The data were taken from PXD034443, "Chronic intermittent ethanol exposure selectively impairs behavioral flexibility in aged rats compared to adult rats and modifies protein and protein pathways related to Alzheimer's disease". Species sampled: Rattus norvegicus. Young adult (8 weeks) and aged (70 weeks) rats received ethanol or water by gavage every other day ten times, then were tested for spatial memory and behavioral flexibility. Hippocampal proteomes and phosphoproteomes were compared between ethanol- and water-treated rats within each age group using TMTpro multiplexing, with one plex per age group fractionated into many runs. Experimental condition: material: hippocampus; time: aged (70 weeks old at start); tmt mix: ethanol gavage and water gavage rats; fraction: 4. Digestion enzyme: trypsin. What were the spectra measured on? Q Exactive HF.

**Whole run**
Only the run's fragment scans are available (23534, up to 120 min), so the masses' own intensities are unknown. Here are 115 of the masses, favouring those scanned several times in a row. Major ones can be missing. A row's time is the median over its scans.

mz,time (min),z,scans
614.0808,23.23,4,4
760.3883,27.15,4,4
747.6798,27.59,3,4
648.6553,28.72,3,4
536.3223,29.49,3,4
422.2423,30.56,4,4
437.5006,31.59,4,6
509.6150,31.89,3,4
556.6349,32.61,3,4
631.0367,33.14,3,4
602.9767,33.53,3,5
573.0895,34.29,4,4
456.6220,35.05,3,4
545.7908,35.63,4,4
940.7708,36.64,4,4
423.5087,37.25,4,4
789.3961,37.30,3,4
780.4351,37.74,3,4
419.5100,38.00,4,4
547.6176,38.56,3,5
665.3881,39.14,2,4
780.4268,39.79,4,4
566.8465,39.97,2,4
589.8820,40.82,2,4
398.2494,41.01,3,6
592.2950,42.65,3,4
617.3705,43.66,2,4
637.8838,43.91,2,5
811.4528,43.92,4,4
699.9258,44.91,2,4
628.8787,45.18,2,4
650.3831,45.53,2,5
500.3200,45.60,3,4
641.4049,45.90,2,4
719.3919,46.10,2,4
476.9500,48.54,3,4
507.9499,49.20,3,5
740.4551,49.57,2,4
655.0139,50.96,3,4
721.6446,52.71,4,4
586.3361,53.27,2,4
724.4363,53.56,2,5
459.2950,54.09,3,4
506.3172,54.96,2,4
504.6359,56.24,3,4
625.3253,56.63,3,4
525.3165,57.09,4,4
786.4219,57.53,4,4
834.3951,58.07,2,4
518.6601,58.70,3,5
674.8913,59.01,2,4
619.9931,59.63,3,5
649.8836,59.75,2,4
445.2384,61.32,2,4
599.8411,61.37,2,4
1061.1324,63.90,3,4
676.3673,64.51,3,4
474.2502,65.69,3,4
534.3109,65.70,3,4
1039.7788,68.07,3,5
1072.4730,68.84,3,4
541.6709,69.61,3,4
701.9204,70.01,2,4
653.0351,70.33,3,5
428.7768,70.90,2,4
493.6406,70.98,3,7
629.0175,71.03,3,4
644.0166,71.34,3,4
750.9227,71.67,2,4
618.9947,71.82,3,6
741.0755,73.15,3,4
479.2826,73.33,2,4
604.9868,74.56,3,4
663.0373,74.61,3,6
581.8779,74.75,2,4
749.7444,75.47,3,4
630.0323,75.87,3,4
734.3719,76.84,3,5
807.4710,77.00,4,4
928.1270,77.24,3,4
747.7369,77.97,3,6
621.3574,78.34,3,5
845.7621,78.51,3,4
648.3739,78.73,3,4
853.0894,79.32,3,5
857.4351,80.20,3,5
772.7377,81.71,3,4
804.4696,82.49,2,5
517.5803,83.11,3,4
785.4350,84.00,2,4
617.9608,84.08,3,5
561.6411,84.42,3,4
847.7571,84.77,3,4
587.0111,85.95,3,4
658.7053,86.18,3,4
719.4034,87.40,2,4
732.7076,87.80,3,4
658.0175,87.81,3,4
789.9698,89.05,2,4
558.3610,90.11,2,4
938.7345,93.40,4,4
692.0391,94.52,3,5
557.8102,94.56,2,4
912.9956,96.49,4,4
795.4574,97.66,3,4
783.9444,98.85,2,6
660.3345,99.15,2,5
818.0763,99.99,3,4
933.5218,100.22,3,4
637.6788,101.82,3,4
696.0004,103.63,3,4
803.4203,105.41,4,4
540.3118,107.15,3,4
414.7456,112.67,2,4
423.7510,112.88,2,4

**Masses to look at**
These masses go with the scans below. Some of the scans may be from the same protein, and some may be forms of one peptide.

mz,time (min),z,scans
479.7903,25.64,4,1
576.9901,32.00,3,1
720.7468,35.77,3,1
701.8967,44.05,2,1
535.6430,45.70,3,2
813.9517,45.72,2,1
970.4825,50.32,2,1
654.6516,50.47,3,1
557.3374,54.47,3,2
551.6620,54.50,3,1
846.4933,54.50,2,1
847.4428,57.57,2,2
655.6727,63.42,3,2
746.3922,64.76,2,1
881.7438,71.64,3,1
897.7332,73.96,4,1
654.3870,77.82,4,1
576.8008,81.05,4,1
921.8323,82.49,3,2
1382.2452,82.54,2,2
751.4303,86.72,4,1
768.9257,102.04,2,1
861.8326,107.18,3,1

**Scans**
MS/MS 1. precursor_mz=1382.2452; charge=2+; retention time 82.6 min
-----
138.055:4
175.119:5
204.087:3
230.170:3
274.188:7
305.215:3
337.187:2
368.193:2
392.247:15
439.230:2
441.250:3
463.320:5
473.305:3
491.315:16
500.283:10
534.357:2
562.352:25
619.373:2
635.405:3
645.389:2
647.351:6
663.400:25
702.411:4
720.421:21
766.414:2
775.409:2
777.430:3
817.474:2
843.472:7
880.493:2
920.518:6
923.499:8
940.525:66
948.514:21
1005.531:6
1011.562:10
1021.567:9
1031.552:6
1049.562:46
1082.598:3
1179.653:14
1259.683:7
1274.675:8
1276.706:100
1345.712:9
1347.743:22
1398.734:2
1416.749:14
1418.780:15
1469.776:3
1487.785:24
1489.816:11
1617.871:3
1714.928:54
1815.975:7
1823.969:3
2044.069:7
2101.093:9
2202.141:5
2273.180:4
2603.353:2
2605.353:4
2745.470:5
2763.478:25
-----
Fragment ions: 175.12 is y(1), 274.19 is y(2), 305.22 is cleaved tag, 337.19 is internal-AAPP, 368.19 is internal-PQAA, 392.25 is b(1), 439.23 is internal-PQAAA, 441.25 is internal-PPVF, 463.32 is a(2), 473.31 is b(2)-H2O, 491.32 is b(2), 500.28 is y(4), 534.36 is a(3), 562.35 is b(3), 635.41 is a(4), 645.39 is b(4)-H2O, 647.35 is y(5), 663.40 is b(4), 702.41 is b(5)-H2O, 720.42 is b(5), 817.47 is b(6), 843.47 is y(7), 920.52 is a(7), 923.50 is y(8)-NH3, 940.53 is y(8), 948.51 is b(7), 1011.56 is y(9), 1021.57 is a(8), 1031.55 is b(8)-H2O, 1049.56 is b(8), 1082.60 is y(10), 1179.65 is y(11), 1259.68 is y(12)-NH3, 1274.68 is b(10), 1276.71 is y(12), 1345.71 is b(11), 1347.74 is y(13), 1398.73 is b(12)-H2O, 1416.75 is b(12), 1418.78 is y(14), 1469.78 is b(13)-H2O, 1487.79 is b(13), 1489.82 is y(15), 1617.87 is y(16), 1714.93 is y(17), 1815.98 is y(18), 1823.97 is b(17), 2044.07 is y(20), 2101.09 is y(21), 2202.14 is y(22), 2273.18 is y(23), 2763.48 is prec
Match: [+304.2071]-SVATGPMTPQAAAPPAAPPVFPEVR
P(correct): 0.99
Alternatives: n/a
Source protein: G protein-regulated inducer of neurite outgrowth 1 (Gprin1, A0A8I6AJM0)

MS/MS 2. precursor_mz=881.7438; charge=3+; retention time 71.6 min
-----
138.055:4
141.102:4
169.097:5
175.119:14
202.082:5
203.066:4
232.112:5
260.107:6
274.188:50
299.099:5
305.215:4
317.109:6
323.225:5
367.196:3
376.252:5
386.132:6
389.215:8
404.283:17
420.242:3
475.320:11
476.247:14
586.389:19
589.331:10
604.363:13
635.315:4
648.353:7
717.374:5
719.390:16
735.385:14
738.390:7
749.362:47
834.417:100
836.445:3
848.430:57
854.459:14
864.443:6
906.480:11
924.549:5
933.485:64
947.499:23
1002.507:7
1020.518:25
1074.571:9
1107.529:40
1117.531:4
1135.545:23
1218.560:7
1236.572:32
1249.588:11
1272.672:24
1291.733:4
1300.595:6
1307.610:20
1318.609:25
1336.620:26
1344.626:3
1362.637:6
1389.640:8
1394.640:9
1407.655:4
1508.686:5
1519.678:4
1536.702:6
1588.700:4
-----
Fragment ions: 175.12 is y(1), 202.08 is internal-NS, 203.07 is internal-SD, 232.11 is internal-C[+57.0215]V-CO, 260.11 is internal-C[+57.0215]V, 274.19 is y(2), 299.10 is internal-SDN-H2O, 305.22 is cleaved tag, 317.11 is internal-SDN, 389.22 is y(3), 404.28 is b(1), 475.32 is b(2), 476.25 is y(4), 589.33 is y(5), 604.36 is b(3), 719.39 is b(4), 749.36 is y(6), 834.42 is b(5), 848.43 is y(7), 933.49 is b(6), 947.50 is y(8), 1002.51 is b(7)-H2O, 1020.52 is b(7), 1107.53 is y(9), 1117.53 is b(8)-H2O, 1135.55 is b(8), 1218.56 is y(10)-H2O, 1236.57 is y(10), 1249.59 is b(9), 1307.61 is y(11), 1318.61 is b(10)-H2O, 1336.62 is b(10), 1389.64 is b(11)-H2O, 1394.64 is y(12), 1407.66 is b(11), 1508.69 is y(13), 1519.68 is b(12)-NH3, 1536.70 is b(12)
Match: [+304.2071]-VAEDDVSDNSAEC[+57.0215]VVC[+57.0215]LSDVR
P(correct): 0.99
Alternatives: n/a
Source protein: E3 ubiquitin-protein ligase (Rnf157, A0A8I5ZVF8)

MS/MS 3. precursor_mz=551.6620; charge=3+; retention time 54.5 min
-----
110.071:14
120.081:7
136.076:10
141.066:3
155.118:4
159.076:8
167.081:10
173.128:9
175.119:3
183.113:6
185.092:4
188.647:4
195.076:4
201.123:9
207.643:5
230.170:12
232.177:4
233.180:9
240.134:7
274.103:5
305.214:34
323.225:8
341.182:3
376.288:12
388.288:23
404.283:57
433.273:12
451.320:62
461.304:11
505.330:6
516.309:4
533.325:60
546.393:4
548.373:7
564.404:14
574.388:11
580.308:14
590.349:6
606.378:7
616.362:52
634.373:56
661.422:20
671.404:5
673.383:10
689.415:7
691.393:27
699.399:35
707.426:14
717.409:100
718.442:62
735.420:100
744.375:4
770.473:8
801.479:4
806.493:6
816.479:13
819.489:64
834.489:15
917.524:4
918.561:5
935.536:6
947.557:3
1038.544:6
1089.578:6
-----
Fragment ions: 141.07 is internal-TG-H2O, 159.08 is internal-TG, 173.13 is internal-TV-CO, 183.11 is internal-TV-H2O, 201.12 is internal-TV, 305.21 is cleaved tag, 376.29 is a(1), 404.28 is b(1), 451.32 is y(1), 505.33 is a(2), 533.33 is b(2), 546.39 is y(2)-H2O, 564.40 is y(2), 606.38 is a(3), 616.36 is b(3)-H2O, 634.37 is b(3), 661.42 is y(3), 707.43 is a(4), 717.41 is b(4)-H2O, 718.44 is y(4), 735.42 is b(4), 801.48 is y(5)-H2O, 806.49 is a(5), 816.48 is b(5)-H2O, 819.49 is y(5), 834.49 is b(5), 917.52 is b(6)-H2O, 918.56 is y(6), 935.54 is b(6), 1089.58 is b(8)
Match: [+304.2071]-VETTVTGN[-17.0265]IK[+304.2071]
P(correct): 0.75
Alternatives: n/a
Source protein: G protein-regulated inducer of neurite outgrowth 1 (Gprin1, A0A8I6AJM0), if the peptide is right

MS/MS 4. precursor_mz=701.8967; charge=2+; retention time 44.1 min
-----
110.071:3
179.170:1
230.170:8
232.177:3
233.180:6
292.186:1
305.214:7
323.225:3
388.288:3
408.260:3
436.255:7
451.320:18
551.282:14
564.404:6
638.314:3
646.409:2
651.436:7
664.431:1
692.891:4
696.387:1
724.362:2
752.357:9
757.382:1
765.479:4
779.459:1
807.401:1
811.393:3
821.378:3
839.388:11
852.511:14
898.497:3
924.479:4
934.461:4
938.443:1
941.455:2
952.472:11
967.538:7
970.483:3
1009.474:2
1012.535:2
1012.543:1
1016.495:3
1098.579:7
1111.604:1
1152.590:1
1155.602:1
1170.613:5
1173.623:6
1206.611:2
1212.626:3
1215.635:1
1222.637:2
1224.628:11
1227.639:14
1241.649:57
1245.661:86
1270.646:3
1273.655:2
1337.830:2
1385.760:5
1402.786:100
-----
Fragment ions: 305.21 is cleaved tag, 408.26 is a(1), 436.26 is b(1), 451.32 is y(1), 551.28 is b(2), 564.40 is y(2), 638.31 is b(3), 651.44 is y(3), 692.89 is prec-H2O^2, 724.36 is a(4), 752.36 is b(4), 765.48 is y(4), 811.39 is a(5), 821.38 is b(5)-H2O, 839.39 is b(5), 852.51 is y(5), 924.48 is a(6), 934.46 is b(6)-H2O, 952.47 is b(6), 967.54 is y(6), 1402.79 is prec
Match: [+304.2071]-MDSNSLK[+304.2071]
P(correct): 0.99
Alternatives: n/a
Source protein: G protein-regulated inducer of neurite outgrowth 1 (Gprin1, A0A8I6AJM0)

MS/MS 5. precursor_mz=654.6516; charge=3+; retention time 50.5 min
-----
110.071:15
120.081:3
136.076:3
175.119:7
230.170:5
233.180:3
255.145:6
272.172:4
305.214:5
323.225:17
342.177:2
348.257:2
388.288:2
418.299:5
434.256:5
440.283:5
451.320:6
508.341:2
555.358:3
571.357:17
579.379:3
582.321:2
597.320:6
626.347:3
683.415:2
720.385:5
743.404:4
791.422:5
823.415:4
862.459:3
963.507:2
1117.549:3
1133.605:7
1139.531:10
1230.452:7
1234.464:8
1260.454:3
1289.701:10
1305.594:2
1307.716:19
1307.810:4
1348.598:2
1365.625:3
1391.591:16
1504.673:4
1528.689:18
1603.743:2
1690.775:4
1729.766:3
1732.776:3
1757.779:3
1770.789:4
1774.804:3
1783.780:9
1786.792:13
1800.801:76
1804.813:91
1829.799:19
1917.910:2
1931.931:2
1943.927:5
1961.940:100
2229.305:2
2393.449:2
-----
Fragment ions: 136.08 is immonium Y, 175.12 is y(1), 255.15 is y(2)-NH3, 272.17 is y(2), 305.21 is cleaved tag, 342.18 is y(3)-NH3, 434.26 is b(1), 571.36 is y(5), 597.32 is b(2), 743.40 is y(7), 1117.55 is y(11), 1348.60 is y(13)-NH3, 1365.63 is y(13), 1391.59 is b(10), 1504.67 is b(11), 1528.69 is y(14), 1603.74 is b(12), 1690.78 is b(13), 1961.94 is prec
Match: [+304.2071]-EYPESTGEGDLVSPR with a sodium ion in place of a proton (+21.982 Da); the site is not settled
P(correct): 0.90
Alternatives: n/a
Source protein: G protein-regulated inducer of neurite outgrowth 1 (Gprin1, A0A8I6AJM0)

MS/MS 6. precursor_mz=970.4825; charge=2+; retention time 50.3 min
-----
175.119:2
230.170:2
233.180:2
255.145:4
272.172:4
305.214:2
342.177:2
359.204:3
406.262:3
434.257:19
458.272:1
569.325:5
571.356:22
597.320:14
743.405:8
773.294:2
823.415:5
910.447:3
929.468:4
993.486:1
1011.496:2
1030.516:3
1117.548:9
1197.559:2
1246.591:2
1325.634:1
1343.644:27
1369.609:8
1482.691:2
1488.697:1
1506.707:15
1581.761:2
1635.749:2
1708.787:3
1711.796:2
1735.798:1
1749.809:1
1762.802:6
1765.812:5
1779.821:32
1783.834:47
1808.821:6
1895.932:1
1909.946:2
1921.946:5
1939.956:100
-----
Against scan 5, the neutral mass is about 21.98 Da lighter. Recurring here: scan 5's b(1), b(2), y(1), y(2), y(5), y(7) and y(11). Moved by the same mass: scan 5's b(10) to 1369.61, b(11) to 1482.69, b(12) to 1581.76, y(13) to 1343.64, y(14) to 1506.71.
Fragment ions: 175.12 is y(1), 255.15 is y(2)-NH3, 272.17 is y(2), 305.21 is cleaved tag, 342.18 is y(3)-NH3, 359.20 is y(3), 406.26 is a(1), 434.26 is b(1), 458.27 is y(4), 569.33 is a(2), 571.36 is y(5), 597.32 is b(2), 743.41 is y(7), 823.42 is b(4), 910.45 is b(5), 929.47 is y(9), 993.49 is b(6)-H2O, 1011.50 is b(6), 1030.52 is y(10), 1117.55 is y(11), 1197.56 is b(8), 1246.59 is y(12), 1325.63 is y(13)-H2O, 1343.64 is y(13), 1369.61 is b(10), 1482.69 is b(11), 1488.70 is y(14)-H2O, 1506.71 is y(14), 1581.76 is b(12), 1939.96 is prec
Match: [+304.2071]-EYPESTGEGDLVSPR
P(correct): 0.99
Alternatives: n/a
Source protein: G protein-regulated inducer of neurite outgrowth 1 (Gprin1, A0A8I6AJM0)

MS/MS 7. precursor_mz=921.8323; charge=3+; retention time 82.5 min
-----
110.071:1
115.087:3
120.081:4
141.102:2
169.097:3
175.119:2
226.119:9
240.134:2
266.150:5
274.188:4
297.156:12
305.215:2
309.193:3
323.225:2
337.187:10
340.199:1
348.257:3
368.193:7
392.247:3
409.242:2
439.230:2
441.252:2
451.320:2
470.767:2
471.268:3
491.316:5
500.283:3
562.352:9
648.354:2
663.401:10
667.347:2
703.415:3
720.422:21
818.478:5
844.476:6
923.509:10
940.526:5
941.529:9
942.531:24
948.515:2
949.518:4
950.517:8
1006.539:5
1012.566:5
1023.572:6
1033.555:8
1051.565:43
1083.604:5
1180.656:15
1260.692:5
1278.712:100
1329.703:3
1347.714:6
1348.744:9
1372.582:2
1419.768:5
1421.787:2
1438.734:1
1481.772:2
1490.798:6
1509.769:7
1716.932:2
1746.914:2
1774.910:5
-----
The same neutral mass as scan 1, at another charge and at about the same time. The peaks in common include scan 1's b(3), b(4), b(5), b(7), y(1), y(2), y(4) and y(8).
Fragment ions: 120.08 is immonium F, 175.12 is y(1), 274.19 is y(2), 305.22 is cleaved tag, 392.25 is b(1), 470.77 is y(8)^2, 491.32 is b(2), 500.28 is y(4), 562.35 is b(3), 663.40 is b(4), 720.42 is b(5), 940.53 is y(8), 948.52 is b(7)
Match: [+304.2071]-SVATGPMTPQAAAPPAAPPVFPEVR
P(correct): 0.90
Alternatives: n/a
Source protein: G protein-regulated inducer of neurite outgrowth 1 (Gprin1, A0A8I6AJM0)

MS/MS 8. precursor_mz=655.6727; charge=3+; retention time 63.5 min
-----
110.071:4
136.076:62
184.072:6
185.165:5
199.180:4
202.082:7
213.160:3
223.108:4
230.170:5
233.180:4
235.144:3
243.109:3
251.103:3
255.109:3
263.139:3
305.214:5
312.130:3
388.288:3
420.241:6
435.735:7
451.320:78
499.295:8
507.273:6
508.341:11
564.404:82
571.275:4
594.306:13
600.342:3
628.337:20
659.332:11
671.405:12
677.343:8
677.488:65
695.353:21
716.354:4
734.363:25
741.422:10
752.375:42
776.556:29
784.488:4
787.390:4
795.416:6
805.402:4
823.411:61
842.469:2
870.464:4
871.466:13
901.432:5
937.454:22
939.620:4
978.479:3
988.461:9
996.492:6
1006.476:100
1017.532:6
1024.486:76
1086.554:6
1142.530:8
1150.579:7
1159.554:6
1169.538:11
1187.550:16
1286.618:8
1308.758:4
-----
Fragment ions: none
Match: not identified
Seems to contain ions of: [+304.2071]-DSSTGANSYVIIK[+304.2071], 3+, precursor 655.04. Ions: 451.32 is y(1), 507.27 is b(2), 564.40 is y(2), 594.31 is b(3), 677.49 is y(3), 695.35 is b(4), 752.38 is b(5), 776.56 is y(4), 823.41 is b(6), 937.45 is b(7), 939.62 is y(5), 1024.49 is b(8), 1187.55 is b(9), 1286.62 is b(10)

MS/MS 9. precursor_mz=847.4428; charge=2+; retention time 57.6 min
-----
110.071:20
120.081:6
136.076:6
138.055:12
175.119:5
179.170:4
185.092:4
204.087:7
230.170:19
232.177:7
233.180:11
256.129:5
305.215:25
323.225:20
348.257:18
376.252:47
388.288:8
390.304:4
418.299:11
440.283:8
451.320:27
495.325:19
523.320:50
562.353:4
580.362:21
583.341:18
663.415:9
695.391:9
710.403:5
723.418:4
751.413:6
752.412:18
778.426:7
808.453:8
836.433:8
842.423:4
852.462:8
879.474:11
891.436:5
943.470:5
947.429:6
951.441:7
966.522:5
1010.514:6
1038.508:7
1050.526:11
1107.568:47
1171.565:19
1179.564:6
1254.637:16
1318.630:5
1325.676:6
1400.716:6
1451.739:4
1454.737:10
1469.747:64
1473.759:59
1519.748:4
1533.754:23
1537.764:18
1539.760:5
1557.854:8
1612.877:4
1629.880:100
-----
Fragment ions: 120.08 is immonium F, 305.22 is cleaved tag, 348.26 is a(1), 376.25 is b(1), 451.32 is y(1), 495.33 is a(2), 523.32 is b(2), 562.35 is y(2)-H2O, 580.36 is y(2), 695.39 is y(3), 723.42 is a(4), 751.41 is b(4), 778.43 is y(4)-CH4SO, 842.42 is y(4), 852.46 is b(5), 879.47 is y(5)-CH4SO, 943.47 is y(5), 1010.51 is y(6)-CH4SO, 1050.53 is b(7)-CH4SO, 1107.57 is y(7)-CH4SO, 1171.57 is y(7), 1179.56 is b(8)-CH4SO, 1254.64 is y(8)-CH4SO, 1318.63 is y(8)
Match: [+304.2071]-AFPMTM[+15.9949]DEK[+304.2071]
P(correct): 0.99
Alternatives: n/a
Source protein: Cullin-3 (Cul3, B5DF89)

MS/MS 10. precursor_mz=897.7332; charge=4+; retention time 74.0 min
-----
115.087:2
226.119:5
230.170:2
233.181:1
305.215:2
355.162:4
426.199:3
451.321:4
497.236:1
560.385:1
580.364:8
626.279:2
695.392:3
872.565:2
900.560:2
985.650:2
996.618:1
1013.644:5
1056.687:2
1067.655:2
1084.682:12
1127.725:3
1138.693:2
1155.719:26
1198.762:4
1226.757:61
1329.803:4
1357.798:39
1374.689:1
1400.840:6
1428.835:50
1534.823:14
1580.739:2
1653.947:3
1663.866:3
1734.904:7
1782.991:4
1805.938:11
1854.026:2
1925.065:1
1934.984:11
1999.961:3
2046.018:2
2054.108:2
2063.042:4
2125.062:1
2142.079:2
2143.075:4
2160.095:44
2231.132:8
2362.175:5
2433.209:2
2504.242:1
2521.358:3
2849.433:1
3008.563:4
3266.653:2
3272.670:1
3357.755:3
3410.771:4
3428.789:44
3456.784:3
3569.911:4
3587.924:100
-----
Fragment ions: 226.12 is internal-PQ, 305.22 is cleaved tag, 355.16 is internal-PQE, 426.20 is internal-APQE, 451.32 is y(1), 497.24 is internal-PQEAA, 560.39 is b(2), 580.36 is y(2), 626.28 is internal-PQEAAE, 695.39 is y(3), 872.57 is a(6), 900.56 is b(6), 985.65 is a(7), 996.62 is b(7)-NH3, 1013.64 is b(7), 1056.69 is a(8), 1067.66 is b(8)-NH3, 1084.68 is b(8), 1127.73 is a(9), 1138.69 is b(9)-NH3, 1155.72 is b(9), 1198.76 is a(10), 1226.76 is b(10), 1329.80 is a(11), 1357.80 is b(11), 1400.84 is a(12), 1428.84 is b(12), 1534.82 is y(10), 1653.95 is b(14), 1663.87 is y(11), 1734.90 is y(12), 1782.99 is b(15), 1805.94 is y(13), 1854.03 is b(16), 1925.07 is b(17), 1934.98 is y(14), 2046.02 is y(15)-NH3, 2054.11 is b(18), 2063.04 is y(15), 2142.08 is y(16)-H2O, 2143.08 is y(16)-NH3, 2160.10 is y(16), 2231.13 is y(17), 2362.18 is y(18), 2433.21 is y(19), 2504.24 is y(20), 2521.36 is b(22), 3008.56 is b(26), 3587.92 is prec
Match: [+304.2071]-VRPGSVLAAAMAPQEAAEPVRDVSWDEK[+304.2071]
P(correct): 0.99
Alternatives: n/a
Source protein: G protein-regulated inducer of neurite outgrowth 1 (Gprin1, A0A8I6AJM0)

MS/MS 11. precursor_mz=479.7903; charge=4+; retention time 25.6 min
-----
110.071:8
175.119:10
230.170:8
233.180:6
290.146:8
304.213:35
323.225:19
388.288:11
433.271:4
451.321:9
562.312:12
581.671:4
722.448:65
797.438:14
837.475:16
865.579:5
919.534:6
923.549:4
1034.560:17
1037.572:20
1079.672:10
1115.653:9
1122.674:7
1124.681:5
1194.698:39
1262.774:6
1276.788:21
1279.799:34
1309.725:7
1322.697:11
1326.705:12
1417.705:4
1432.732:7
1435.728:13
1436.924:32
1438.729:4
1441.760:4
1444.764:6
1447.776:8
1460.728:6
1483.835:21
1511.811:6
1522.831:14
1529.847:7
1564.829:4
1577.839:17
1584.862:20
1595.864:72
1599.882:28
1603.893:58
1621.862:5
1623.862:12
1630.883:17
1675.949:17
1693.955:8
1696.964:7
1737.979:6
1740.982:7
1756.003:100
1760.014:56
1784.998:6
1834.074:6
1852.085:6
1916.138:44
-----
Fragment ions: 304.21 is y(2)^2, 433.27 is b(1), 451.32 is y(1), 722.45 is y(3), 837.48 is y(4), 865.58 is b(2), 1079.67 is b(4), 1194.70 is b(5), 1309.73 is b(6), 1916.14 is prec
Match: [+304.2071]-QK[+304.2071]VDDDRK[+304.2071]
P(correct): 0.99
Alternatives: n/a
Source protein: Cullin-3 (Cul3, B5DF89)

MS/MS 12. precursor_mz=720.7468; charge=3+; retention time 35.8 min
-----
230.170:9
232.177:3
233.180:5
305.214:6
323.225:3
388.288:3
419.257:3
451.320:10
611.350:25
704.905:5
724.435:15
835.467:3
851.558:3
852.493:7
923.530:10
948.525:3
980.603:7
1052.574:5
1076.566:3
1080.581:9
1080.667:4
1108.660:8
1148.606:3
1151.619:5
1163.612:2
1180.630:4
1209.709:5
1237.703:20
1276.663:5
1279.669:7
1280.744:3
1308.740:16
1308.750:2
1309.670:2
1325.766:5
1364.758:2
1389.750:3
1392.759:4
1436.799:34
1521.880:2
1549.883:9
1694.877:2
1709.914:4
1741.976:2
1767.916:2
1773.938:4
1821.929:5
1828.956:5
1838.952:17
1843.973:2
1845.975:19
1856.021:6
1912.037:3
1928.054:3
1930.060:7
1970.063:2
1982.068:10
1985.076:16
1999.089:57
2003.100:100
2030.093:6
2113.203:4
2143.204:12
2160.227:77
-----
Fragment ions: 305.21 is cleaved tag, 419.26 is b(1), 451.32 is y(1), 611.35 is y(2), 724.44 is y(3), 835.47 is y(4)-NH3, 851.56 is b(2), 852.49 is y(4), 923.53 is y(5), 980.60 is b(3), 1052.57 is y(6), 1080.67 is a(4), 1108.66 is b(4), 1163.61 is y(7)-NH3, 1180.63 is y(7), 1209.71 is a(5), 1237.70 is b(5), 1280.74 is a(6), 1308.74 is b(6), 1309.67 is y(8), 1436.80 is b(7), 1521.88 is a(8), 1549.88 is b(8), 1709.91 is b(9), 1741.98 is y(9), 2160.23 is prec
Match: [+304.2071]-NK[+304.2071]EQEAQIC[+57.0215]K[+304.2071]
P(correct): 0.99
Alternatives: n/a
Source protein: Gap junction protein (Gjc3, F1LPT0)

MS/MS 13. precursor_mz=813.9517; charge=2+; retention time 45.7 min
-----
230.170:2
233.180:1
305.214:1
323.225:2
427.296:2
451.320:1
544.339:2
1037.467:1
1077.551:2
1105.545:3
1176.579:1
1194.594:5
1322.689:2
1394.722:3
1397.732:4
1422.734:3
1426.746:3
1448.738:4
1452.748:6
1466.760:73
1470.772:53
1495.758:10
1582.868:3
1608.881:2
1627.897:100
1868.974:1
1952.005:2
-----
Fragment ions: 305.21 is cleaved tag, 451.32 is y(1), 1077.55 is a(7), 1105.55 is b(7), 1176.58 is b(8)
Match: [+304.2071]-GTYLTNEAK[+304.2071] and a sodium ion in place of a proton (+21.982 Da), position not fixed by the fragments
P(correct): 0.30
Alternatives: n/a
Source protein: Cell adhesion molecule 2 (Cadm2, Q1WIM2), if the peptide is right

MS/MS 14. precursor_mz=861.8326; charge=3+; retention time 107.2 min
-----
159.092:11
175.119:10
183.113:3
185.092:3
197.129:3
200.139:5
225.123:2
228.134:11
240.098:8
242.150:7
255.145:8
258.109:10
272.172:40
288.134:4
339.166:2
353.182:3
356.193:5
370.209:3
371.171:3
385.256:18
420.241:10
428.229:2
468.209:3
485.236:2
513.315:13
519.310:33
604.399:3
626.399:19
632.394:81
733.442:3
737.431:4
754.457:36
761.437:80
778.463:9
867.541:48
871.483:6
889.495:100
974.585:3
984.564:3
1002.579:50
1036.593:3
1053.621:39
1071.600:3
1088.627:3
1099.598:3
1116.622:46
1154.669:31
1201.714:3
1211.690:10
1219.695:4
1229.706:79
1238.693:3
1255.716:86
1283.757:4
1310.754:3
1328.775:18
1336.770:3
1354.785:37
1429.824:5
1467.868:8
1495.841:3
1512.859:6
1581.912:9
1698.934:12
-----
Fragment ions: 159.09 is immonium W, 175.12 is y(1), 200.14 is internal-LN-CO, 228.13 is internal-LN, 240.10 is internal-EQ-H2O, 242.15 is internal-QL, 255.15 is y(2)-NH3, 258.11 is internal-EQ, 272.17 is y(2), 288.13 is internal-TW, 356.19 is internal-QLN, 370.21 is internal-QLQ, 385.26 is y(3), 420.24 is b(1), 428.23 is internal-WLQ, 485.24 is internal-EQLN, 513.32 is y(4), 519.31 is b(2), 604.40 is a(3), 626.40 is y(5), 632.39 is b(3), 733.44 is a(4), 737.43 is y(6)-NH3, 754.46 is y(6), 761.44 is b(4), 867.54 is y(7), 871.48 is b(5)-H2O, 889.50 is b(5), 974.59 is a(6), 984.56 is b(6)-H2O, 1002.58 is b(6), 1036.59 is y(8)-NH3, 1053.62 is y(8), 1088.63 is a(7), 1099.60 is b(7)-NH3, 1116.62 is b(7), 1154.67 is y(9), 1201.71 is a(8), 1211.69 is b(8)-H2O, 1229.71 is b(8), 1238.69 is y(10)-NH3, 1255.72 is y(10), 1310.75 is b(9)-H2O, 1328.78 is b(9), 1336.77 is y(11)-H2O, 1354.79 is y(11), 1429.82 is b(10), 1467.87 is y(12), 1512.86 is b(11)-H2O, 1581.91 is y(13), 1698.93 is b(12)-H2O
Match: [+304.2071]-DVIEQLNLVTTWLQLQIPR
P(correct): 0.99
Alternatives: n/a
Source protein: Proteasome activator complex subunit 1 (Psme1, Q63797)

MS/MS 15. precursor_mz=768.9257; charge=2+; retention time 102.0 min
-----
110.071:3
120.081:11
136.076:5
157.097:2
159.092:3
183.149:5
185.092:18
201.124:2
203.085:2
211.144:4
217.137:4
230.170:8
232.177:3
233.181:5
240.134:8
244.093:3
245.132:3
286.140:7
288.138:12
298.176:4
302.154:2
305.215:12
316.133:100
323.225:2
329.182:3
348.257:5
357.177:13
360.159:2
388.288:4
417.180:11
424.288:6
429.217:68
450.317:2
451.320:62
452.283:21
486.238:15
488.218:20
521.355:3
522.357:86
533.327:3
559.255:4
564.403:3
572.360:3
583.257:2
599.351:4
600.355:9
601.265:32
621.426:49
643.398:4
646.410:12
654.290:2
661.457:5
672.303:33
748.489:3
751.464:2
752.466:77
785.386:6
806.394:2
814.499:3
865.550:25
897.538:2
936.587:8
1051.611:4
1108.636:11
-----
Fragment ions: 157.10 is a(2), 185.09 is b(2), 203.09 is internal-AM, 217.14 is internal-ML-CO, 244.09 is internal-GDA, 245.13 is internal-ML, 286.14 is internal-LGD, 288.14 is a(3), 302.15 is internal-MLG, 305.22 is cleaved tag, 316.13 is b(3), 357.18 is internal-LGDA, 417.18 is internal-MLGD, 429.22 is b(4), 451.32 is y(1), 486.24 is b(5), 522.36 is y(2), 583.26 is b(6)-H2O, 601.27 is b(6), 621.43 is y(3), 654.29 is b(7)-H2O, 672.30 is b(7), 752.47 is y(4), 785.39 is b(8), 865.55 is y(5), 936.59 is y(6), 1051.61 is y(7), 1108.64 is y(8)
Match: [+42.0106]-AAMLGDAIMVAK[+304.2071]
P(correct): 0.99
Alternatives: n/a
Source protein: Atypical kinase COQ8A, mitochondrial (Coq8a, Q5BJQ0)

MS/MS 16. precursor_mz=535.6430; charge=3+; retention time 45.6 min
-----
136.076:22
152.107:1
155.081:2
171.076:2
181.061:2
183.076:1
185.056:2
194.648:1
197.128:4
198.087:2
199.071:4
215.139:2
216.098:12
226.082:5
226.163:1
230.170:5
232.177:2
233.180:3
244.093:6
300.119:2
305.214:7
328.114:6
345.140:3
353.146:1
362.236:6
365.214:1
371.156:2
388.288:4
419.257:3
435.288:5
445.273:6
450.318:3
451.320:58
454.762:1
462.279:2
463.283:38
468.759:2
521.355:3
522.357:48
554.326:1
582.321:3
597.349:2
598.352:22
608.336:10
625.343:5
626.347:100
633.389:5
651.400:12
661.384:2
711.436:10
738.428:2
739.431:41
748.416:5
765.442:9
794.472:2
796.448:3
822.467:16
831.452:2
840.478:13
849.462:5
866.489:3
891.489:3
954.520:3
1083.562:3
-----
Fragment ions: 136.08 is immonium Y, 197.13 is internal-LT-H2O, 198.09 is internal-TN-H2O, 215.14 is internal-LT, 216.10 is internal-TN, 226.08 is internal-NE-H2O, 226.16 is y(1)^2, 244.09 is internal-NE, 305.21 is cleaved tag, 345.14 is internal-TNE, 362.24 is b(1), 435.29 is a(2), 445.27 is b(2)-H2O, 451.32 is y(1), 463.28 is b(2), 522.36 is y(2), 598.35 is a(3), 608.34 is b(3)-H2O, 626.35 is b(3), 633.39 is y(3)-H2O, 651.40 is y(3), 711.44 is a(4), 739.43 is b(4), 748.42 is y(4)-NH3, 765.44 is y(4), 822.47 is b(5)-H2O, 840.48 is b(5), 849.46 is y(5)-NH3, 866.49 is y(5), 954.52 is b(6), 1083.56 is b(7)
Match: [+304.2071]-GTYLTNEAK[+304.2071]
P(correct): 0.99
Alternatives: n/a
Source protein: Cell adhesion molecule 2 (Cadm2, Q1WIM2)

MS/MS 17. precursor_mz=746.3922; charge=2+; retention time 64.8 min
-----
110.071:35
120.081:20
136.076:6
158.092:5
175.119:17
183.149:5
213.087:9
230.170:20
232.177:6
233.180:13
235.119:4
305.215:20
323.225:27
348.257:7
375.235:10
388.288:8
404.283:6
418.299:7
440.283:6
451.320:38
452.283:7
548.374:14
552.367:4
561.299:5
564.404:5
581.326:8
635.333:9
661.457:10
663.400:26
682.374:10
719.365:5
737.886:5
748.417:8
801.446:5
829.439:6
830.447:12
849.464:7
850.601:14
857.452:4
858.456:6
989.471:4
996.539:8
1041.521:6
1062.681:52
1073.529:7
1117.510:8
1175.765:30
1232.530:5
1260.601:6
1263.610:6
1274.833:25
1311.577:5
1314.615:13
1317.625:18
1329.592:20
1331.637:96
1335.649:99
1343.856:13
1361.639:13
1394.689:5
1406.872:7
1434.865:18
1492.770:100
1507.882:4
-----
Fragment ions: 120.08 is immonium F, 158.09 is y(1)-NH3, 175.12 is y(1), 305.22 is cleaved tag, 635.33 is b(3), 737.89 is prec-NH3^2, 748.42 is b(4), 849.46 is b(5), 857.45 is y(7), 996.54 is b(6), 1073.53 is y(9)
Match: [+304.2071]-NSEITFSFSR
P(correct): 0.90
Alternatives: n/a
Source protein: Protein phosphatase Mn(2+)-dependent 1K (Ppm1k, A6K136)

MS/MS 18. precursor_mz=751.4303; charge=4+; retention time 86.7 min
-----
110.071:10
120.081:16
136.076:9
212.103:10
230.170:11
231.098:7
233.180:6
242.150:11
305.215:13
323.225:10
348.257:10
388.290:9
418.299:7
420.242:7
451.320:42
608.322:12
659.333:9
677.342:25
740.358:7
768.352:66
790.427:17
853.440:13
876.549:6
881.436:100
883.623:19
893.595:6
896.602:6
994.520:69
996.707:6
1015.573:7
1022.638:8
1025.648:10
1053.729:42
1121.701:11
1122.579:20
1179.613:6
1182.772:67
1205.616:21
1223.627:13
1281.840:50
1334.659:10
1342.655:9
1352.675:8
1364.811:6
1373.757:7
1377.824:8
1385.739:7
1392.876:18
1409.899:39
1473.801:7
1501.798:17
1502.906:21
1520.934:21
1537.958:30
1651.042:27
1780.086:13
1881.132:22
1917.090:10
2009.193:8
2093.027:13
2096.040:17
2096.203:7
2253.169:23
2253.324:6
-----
Fragment ions: 231.10 is internal-TE, 242.15 is internal-LQ, 305.22 is cleaved tag, 420.24 is b(1), 451.32 is y(1), 608.32 is b(3), 740.36 is a(4), 768.35 is b(4), 853.44 is a(5), 881.44 is b(5), 883.62 is y(2), 994.52 is b(6), 996.71 is y(3), 1053.73 is y(4), 1122.58 is b(7), 1182.77 is y(5), 1205.62 is b(8)-H2O, 1223.63 is b(8), 1281.84 is y(6), 1334.66 is b(9)-H2O, 1352.68 is b(9), 1392.88 is y(7)-NH3, 1409.90 is y(7), 1520.93 is y(8)-NH3, 1537.96 is y(8), 1651.04 is y(9), 1780.09 is y(10), 1881.13 is y(11), 2009.19 is y(12)
Match: [+304.2071]-DTSC[+57.0215]LLQTELQQVEGLK[+304.2071]K[+304.2071]
P(correct): 0.99
Alternatives: n/a
Source protein: RUN and FYVE domain-containing protein 1 (Rufy1, F1LR42)

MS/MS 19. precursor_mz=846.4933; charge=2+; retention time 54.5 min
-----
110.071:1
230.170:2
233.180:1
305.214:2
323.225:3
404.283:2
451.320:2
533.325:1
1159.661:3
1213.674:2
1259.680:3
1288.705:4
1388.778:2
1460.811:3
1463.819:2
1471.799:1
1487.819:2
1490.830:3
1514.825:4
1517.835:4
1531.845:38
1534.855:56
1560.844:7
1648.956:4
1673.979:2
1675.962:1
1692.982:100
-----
Fragment ions: none
Match: no confident match

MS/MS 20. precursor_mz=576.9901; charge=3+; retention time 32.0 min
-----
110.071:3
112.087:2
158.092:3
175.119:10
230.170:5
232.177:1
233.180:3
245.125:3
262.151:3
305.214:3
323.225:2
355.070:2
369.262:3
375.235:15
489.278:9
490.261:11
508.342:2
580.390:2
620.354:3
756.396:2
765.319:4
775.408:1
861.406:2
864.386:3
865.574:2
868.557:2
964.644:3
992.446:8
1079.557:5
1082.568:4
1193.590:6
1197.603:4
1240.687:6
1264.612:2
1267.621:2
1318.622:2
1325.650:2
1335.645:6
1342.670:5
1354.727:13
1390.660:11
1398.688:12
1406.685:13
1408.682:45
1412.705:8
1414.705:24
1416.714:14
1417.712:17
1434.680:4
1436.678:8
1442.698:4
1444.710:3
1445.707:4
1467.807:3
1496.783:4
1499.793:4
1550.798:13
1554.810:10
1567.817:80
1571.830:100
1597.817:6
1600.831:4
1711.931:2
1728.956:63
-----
Fragment ions: 112.09 is immonium R-NH3, 158.09 is y(1)-NH3, 175.12 is y(1), 245.13 is y(2)-NH3, 262.15 is y(2), 305.21 is cleaved tag, 369.26 is b(1)^2, 375.24 is y(3), 490.26 is y(4), 620.35 is b(5)^2, 765.32 is y(6), 864.39 is y(7), 865.57 is b(2), 964.64 is b(3), 992.45 is y(8), 1354.73 is b(6), 1467.81 is b(7), 1728.96 is prec
Match: [+304.2071]-K[+304.2071]QVC[+57.0215]DDISR
P(correct): 0.90
Alternatives: n/a
Source protein: Steroid receptor RNA activator 1 (Sra1, Q6QGW5)

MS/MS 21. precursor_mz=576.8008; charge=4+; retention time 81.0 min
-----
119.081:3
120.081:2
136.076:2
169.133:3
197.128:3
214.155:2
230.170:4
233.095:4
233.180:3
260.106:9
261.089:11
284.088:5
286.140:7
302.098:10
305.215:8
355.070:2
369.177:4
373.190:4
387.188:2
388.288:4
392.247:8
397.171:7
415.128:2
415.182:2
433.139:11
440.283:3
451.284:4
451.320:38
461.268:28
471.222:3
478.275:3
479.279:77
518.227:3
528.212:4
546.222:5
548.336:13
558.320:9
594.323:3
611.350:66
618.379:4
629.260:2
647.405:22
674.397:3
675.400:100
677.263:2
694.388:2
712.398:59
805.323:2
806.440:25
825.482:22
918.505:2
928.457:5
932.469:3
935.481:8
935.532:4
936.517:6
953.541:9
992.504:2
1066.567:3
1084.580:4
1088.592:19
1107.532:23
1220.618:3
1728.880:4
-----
Fragment ions: 169.13 is internal-PV-CO, 197.13 is internal-PV, 233.10 is internal-ME-CO, 260.11 is internal-MQ, 261.09 is internal-ME, 284.09 is internal-EGD-H2O, 286.14 is internal-GDL, 302.10 is internal-EGD, 305.22 is cleaved tag, 373.19 is internal-LMQ, 392.25 is b(1), 415.18 is internal-EGDL, 433.14 is internal-MEGD, 451.28 is a(2), 451.32 is y(1), 461.27 is b(2)-H2O, 479.28 is b(2), 548.34 is a(3), 558.32 is b(3)-H2O, 594.32 is y(2)-NH3, 611.35 is y(2), 629.26 is internal-PVMEGD, 647.41 is a(4), 675.40 is b(4), 694.39 is y(3)-H2O, 712.40 is y(3), 806.44 is b(5), 825.48 is y(4), 935.48 is b(6), 935.53 is y(5)-H2O, 936.52 is y(5)-NH3, 953.54 is y(5), 992.50 is b(7), 1066.57 is y(6)-H2O, 1084.58 is y(6), 1107.53 is b(8), 1220.62 is b(9), 1728.88 is y(12)
Match: [+304.2071]-SSPVMEGDLMQLTC[+57.0215]K[+304.2071]
P(correct): 0.99
Alternatives: n/a
Source protein: Cell adhesion molecule 2 (Cadm2, Q1WIM2)

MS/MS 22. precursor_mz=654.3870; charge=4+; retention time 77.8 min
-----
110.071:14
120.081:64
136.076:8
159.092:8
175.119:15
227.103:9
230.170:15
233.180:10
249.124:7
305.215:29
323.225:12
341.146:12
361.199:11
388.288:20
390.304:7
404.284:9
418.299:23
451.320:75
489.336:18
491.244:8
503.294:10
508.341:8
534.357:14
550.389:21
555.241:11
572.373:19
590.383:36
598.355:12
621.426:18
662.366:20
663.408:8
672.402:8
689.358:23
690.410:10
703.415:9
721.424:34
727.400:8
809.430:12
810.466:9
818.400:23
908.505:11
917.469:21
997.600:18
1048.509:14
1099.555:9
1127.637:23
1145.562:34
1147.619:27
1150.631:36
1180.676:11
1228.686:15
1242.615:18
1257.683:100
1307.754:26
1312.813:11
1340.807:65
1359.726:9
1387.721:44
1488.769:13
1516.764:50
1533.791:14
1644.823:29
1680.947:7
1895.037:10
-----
Fragment ions: 120.08 is immonium F, 305.22 is cleaved tag, 341.15 is internal-PEN, 390.30 is a(1), 418.30 is b(1), 451.32 is y(1), 550.39 is y(2), 555.24 is internal-PENVD, 621.43 is y(3), 662.37 is b(3), 809.43 is b(4), 908.51 is b(5), 1312.81 is a(6), 1340.81 is b(6), 1680.95 is b(9), 1895.04 is b(11)
Match: [+304.2071]-LEDFVK[+304.2071]PENVDVAVK[+304.2071]
P(correct): 0.99
Alternatives: n/a
Source protein: Squalene synthase (Fdft1, Q02769)
Probably mixed in: [+304.2071]-LATMPPMVEGEGLASR, 3+, precursor 655.02. Ions: 175.12 is y(1), 489.34 is b(2), 503.29 is y(5), 590.38 is b(3), 689.36 is y(7), 721.42 is b(4), 818.40 is y(8), 917.47 is y(9), 1048.51 is y(10), 1145.56 is y(11), 1242.62 is y(12)

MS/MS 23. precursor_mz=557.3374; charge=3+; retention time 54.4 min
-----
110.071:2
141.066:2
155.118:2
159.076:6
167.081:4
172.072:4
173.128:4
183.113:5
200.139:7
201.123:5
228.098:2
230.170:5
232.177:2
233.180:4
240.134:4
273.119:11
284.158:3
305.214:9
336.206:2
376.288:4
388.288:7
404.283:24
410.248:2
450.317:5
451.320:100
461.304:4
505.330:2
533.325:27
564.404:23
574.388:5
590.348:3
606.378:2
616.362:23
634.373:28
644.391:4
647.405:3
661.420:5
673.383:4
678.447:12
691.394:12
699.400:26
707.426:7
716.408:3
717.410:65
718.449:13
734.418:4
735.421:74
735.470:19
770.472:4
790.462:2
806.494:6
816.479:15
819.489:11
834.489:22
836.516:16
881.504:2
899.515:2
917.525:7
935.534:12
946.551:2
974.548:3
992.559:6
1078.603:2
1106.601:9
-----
Fragment ions: 141.07 is internal-TG-H2O, 159.08 is internal-TG, 172.07 is internal-GN, 173.13 is internal-TV-CO, 183.11 is internal-TV-H2O, 201.12 is internal-TV, 273.12 is internal-TGN, 305.21 is cleaved tag, 376.29 is a(1), 404.28 is b(1), 410.25 is y(5)-NH3^2, 451.32 is y(1), 505.33 is a(2), 533.33 is b(2), 564.40 is y(2), 606.38 is a(3), 616.36 is b(3)-H2O, 634.37 is b(3), 661.42 is y(3)-NH3, 678.45 is y(3), 707.43 is a(4), 717.41 is b(4)-H2O, 735.42 is b(4), 735.47 is y(4), 806.49 is a(5), 816.48 is b(5)-H2O, 819.49 is y(5)-NH3, 834.49 is b(5), 836.52 is y(5), 917.53 is b(6)-H2O, 935.53 is b(6), 974.55 is b(7)-H2O, 992.56 is b(7), 1078.60 is a(8), 1106.60 is b(8)
Match: [+304.2071]-VETTVTGNIK[+304.2071]
P(correct): 0.99
Alternatives: n/a
Source protein: G protein-regulated inducer of neurite outgrowth 1 (Gprin1, A0A8I6AJM0)

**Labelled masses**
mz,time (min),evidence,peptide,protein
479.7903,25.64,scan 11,[+304.2071]-QK[+304.2071]VDDDRK[+304.2071],Cul3
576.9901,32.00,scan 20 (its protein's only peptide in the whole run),[+304.2071]-K[+304.2071]QVC[+57.0215]DDISR,Sra1 (rests on one peptide)
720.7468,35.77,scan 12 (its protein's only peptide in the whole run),[+304.2071]-NK[+304.2071]EQEAQIC[+57.0215]K[+304.2071],Gjc3 (rests on one peptide)
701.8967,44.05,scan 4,[+304.2071]-MDSNSLK[+304.2071],Gprin1
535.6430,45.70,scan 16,[+304.2071]-GTYLTNEAK[+304.2071],Cadm2
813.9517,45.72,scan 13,"[+304.2071]-GTYLTNEAK[+304.2071] plus a sodium ion in place of a proton (+21.982 Da), site not determined (only a guess)","Cadm2, if the peptide is right"
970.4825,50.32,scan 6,[+304.2071]-EYPESTGEGDLVSPR,Gprin1
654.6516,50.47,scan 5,"[+304.2071]-EYPESTGEGDLVSPR, carrying a sodium ion in place of a proton (+21.982 Da) at an undetermined site",Gprin1
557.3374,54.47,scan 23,[+304.2071]-VETTVTGNIK[+304.2071],Gprin1
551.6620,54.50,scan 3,[+304.2071]-VETTVTGN[-17.0265]IK[+304.2071] (uncertain),"Gprin1, if the peptide is right"
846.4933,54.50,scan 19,unknown,-
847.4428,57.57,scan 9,[+304.2071]-AFPMTM[+15.9949]DEK[+304.2071],Cul3
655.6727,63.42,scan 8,unknown,-
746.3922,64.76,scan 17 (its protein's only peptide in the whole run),[+304.2071]-NSEITFSFSR,Ppm1k (rests on one peptide)
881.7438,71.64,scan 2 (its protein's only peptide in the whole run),[+304.2071]-VAEDDVSDNSAEC[+57.0215]VVC[+57.0215]LSDVR,Rnf157 (rests on one peptide)
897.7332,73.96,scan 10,[+304.2071]-VRPGSVLAAAMAPQEAAEPVRDVSWDEK[+304.2071],Gprin1
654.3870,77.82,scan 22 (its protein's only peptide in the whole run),[+304.2071]-LEDFVK[+304.2071]PENVDVAVK[+304.2071],Fdft1 (rests on one peptide)
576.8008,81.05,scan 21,[+304.2071]-SSPVMEGDLMQLTC[+57.0215]K[+304.2071],Cadm2
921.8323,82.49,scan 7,[+304.2071]-SVATGPMTPQAAAPPAAPPVFPEVR,Gprin1
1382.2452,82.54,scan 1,[+304.2071]-SVATGPMTPQAAAPPAAPPVFPEVR,Gprin1
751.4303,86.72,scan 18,[+304.2071]-DTSC[+57.0215]LLQTELQQVEGLK[+304.2071]K[+304.2071],Rufy1
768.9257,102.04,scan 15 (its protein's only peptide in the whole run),[+42.0106]-AAMLGDAIMVAK[+304.2071],Coq8a (rests on one peptide)
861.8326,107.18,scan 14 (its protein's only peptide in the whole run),[+304.2071]-DVIEQLNLVTTWLQLQIPR,Psme1 (rests on one peptide)

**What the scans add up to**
- Scans 1, 4, 5, 6, 7, 10 and 23: 5 peptides of G protein-regulated inducer of neurite outgrowth 1 (Gprin1, A0A8I6AJM0). These scans cover residues 100-106, 209-223, 391-400 and 772-824 of its 914 residues. Scan 3 may belong here too.
- Scans 9 and 11: 2 peptides of Cullin-3 (Cul3, B5DF89). These scans cover residues 20-28 and 693-700 of its 768 residues.
- Scans 16 and 21: 2 peptides of Cell adhesion molecule 2 (Cadm2, Q1WIM2). These scans cover residues 133-147 and 397-405 of its 435 residues. Scan 13 may belong here too.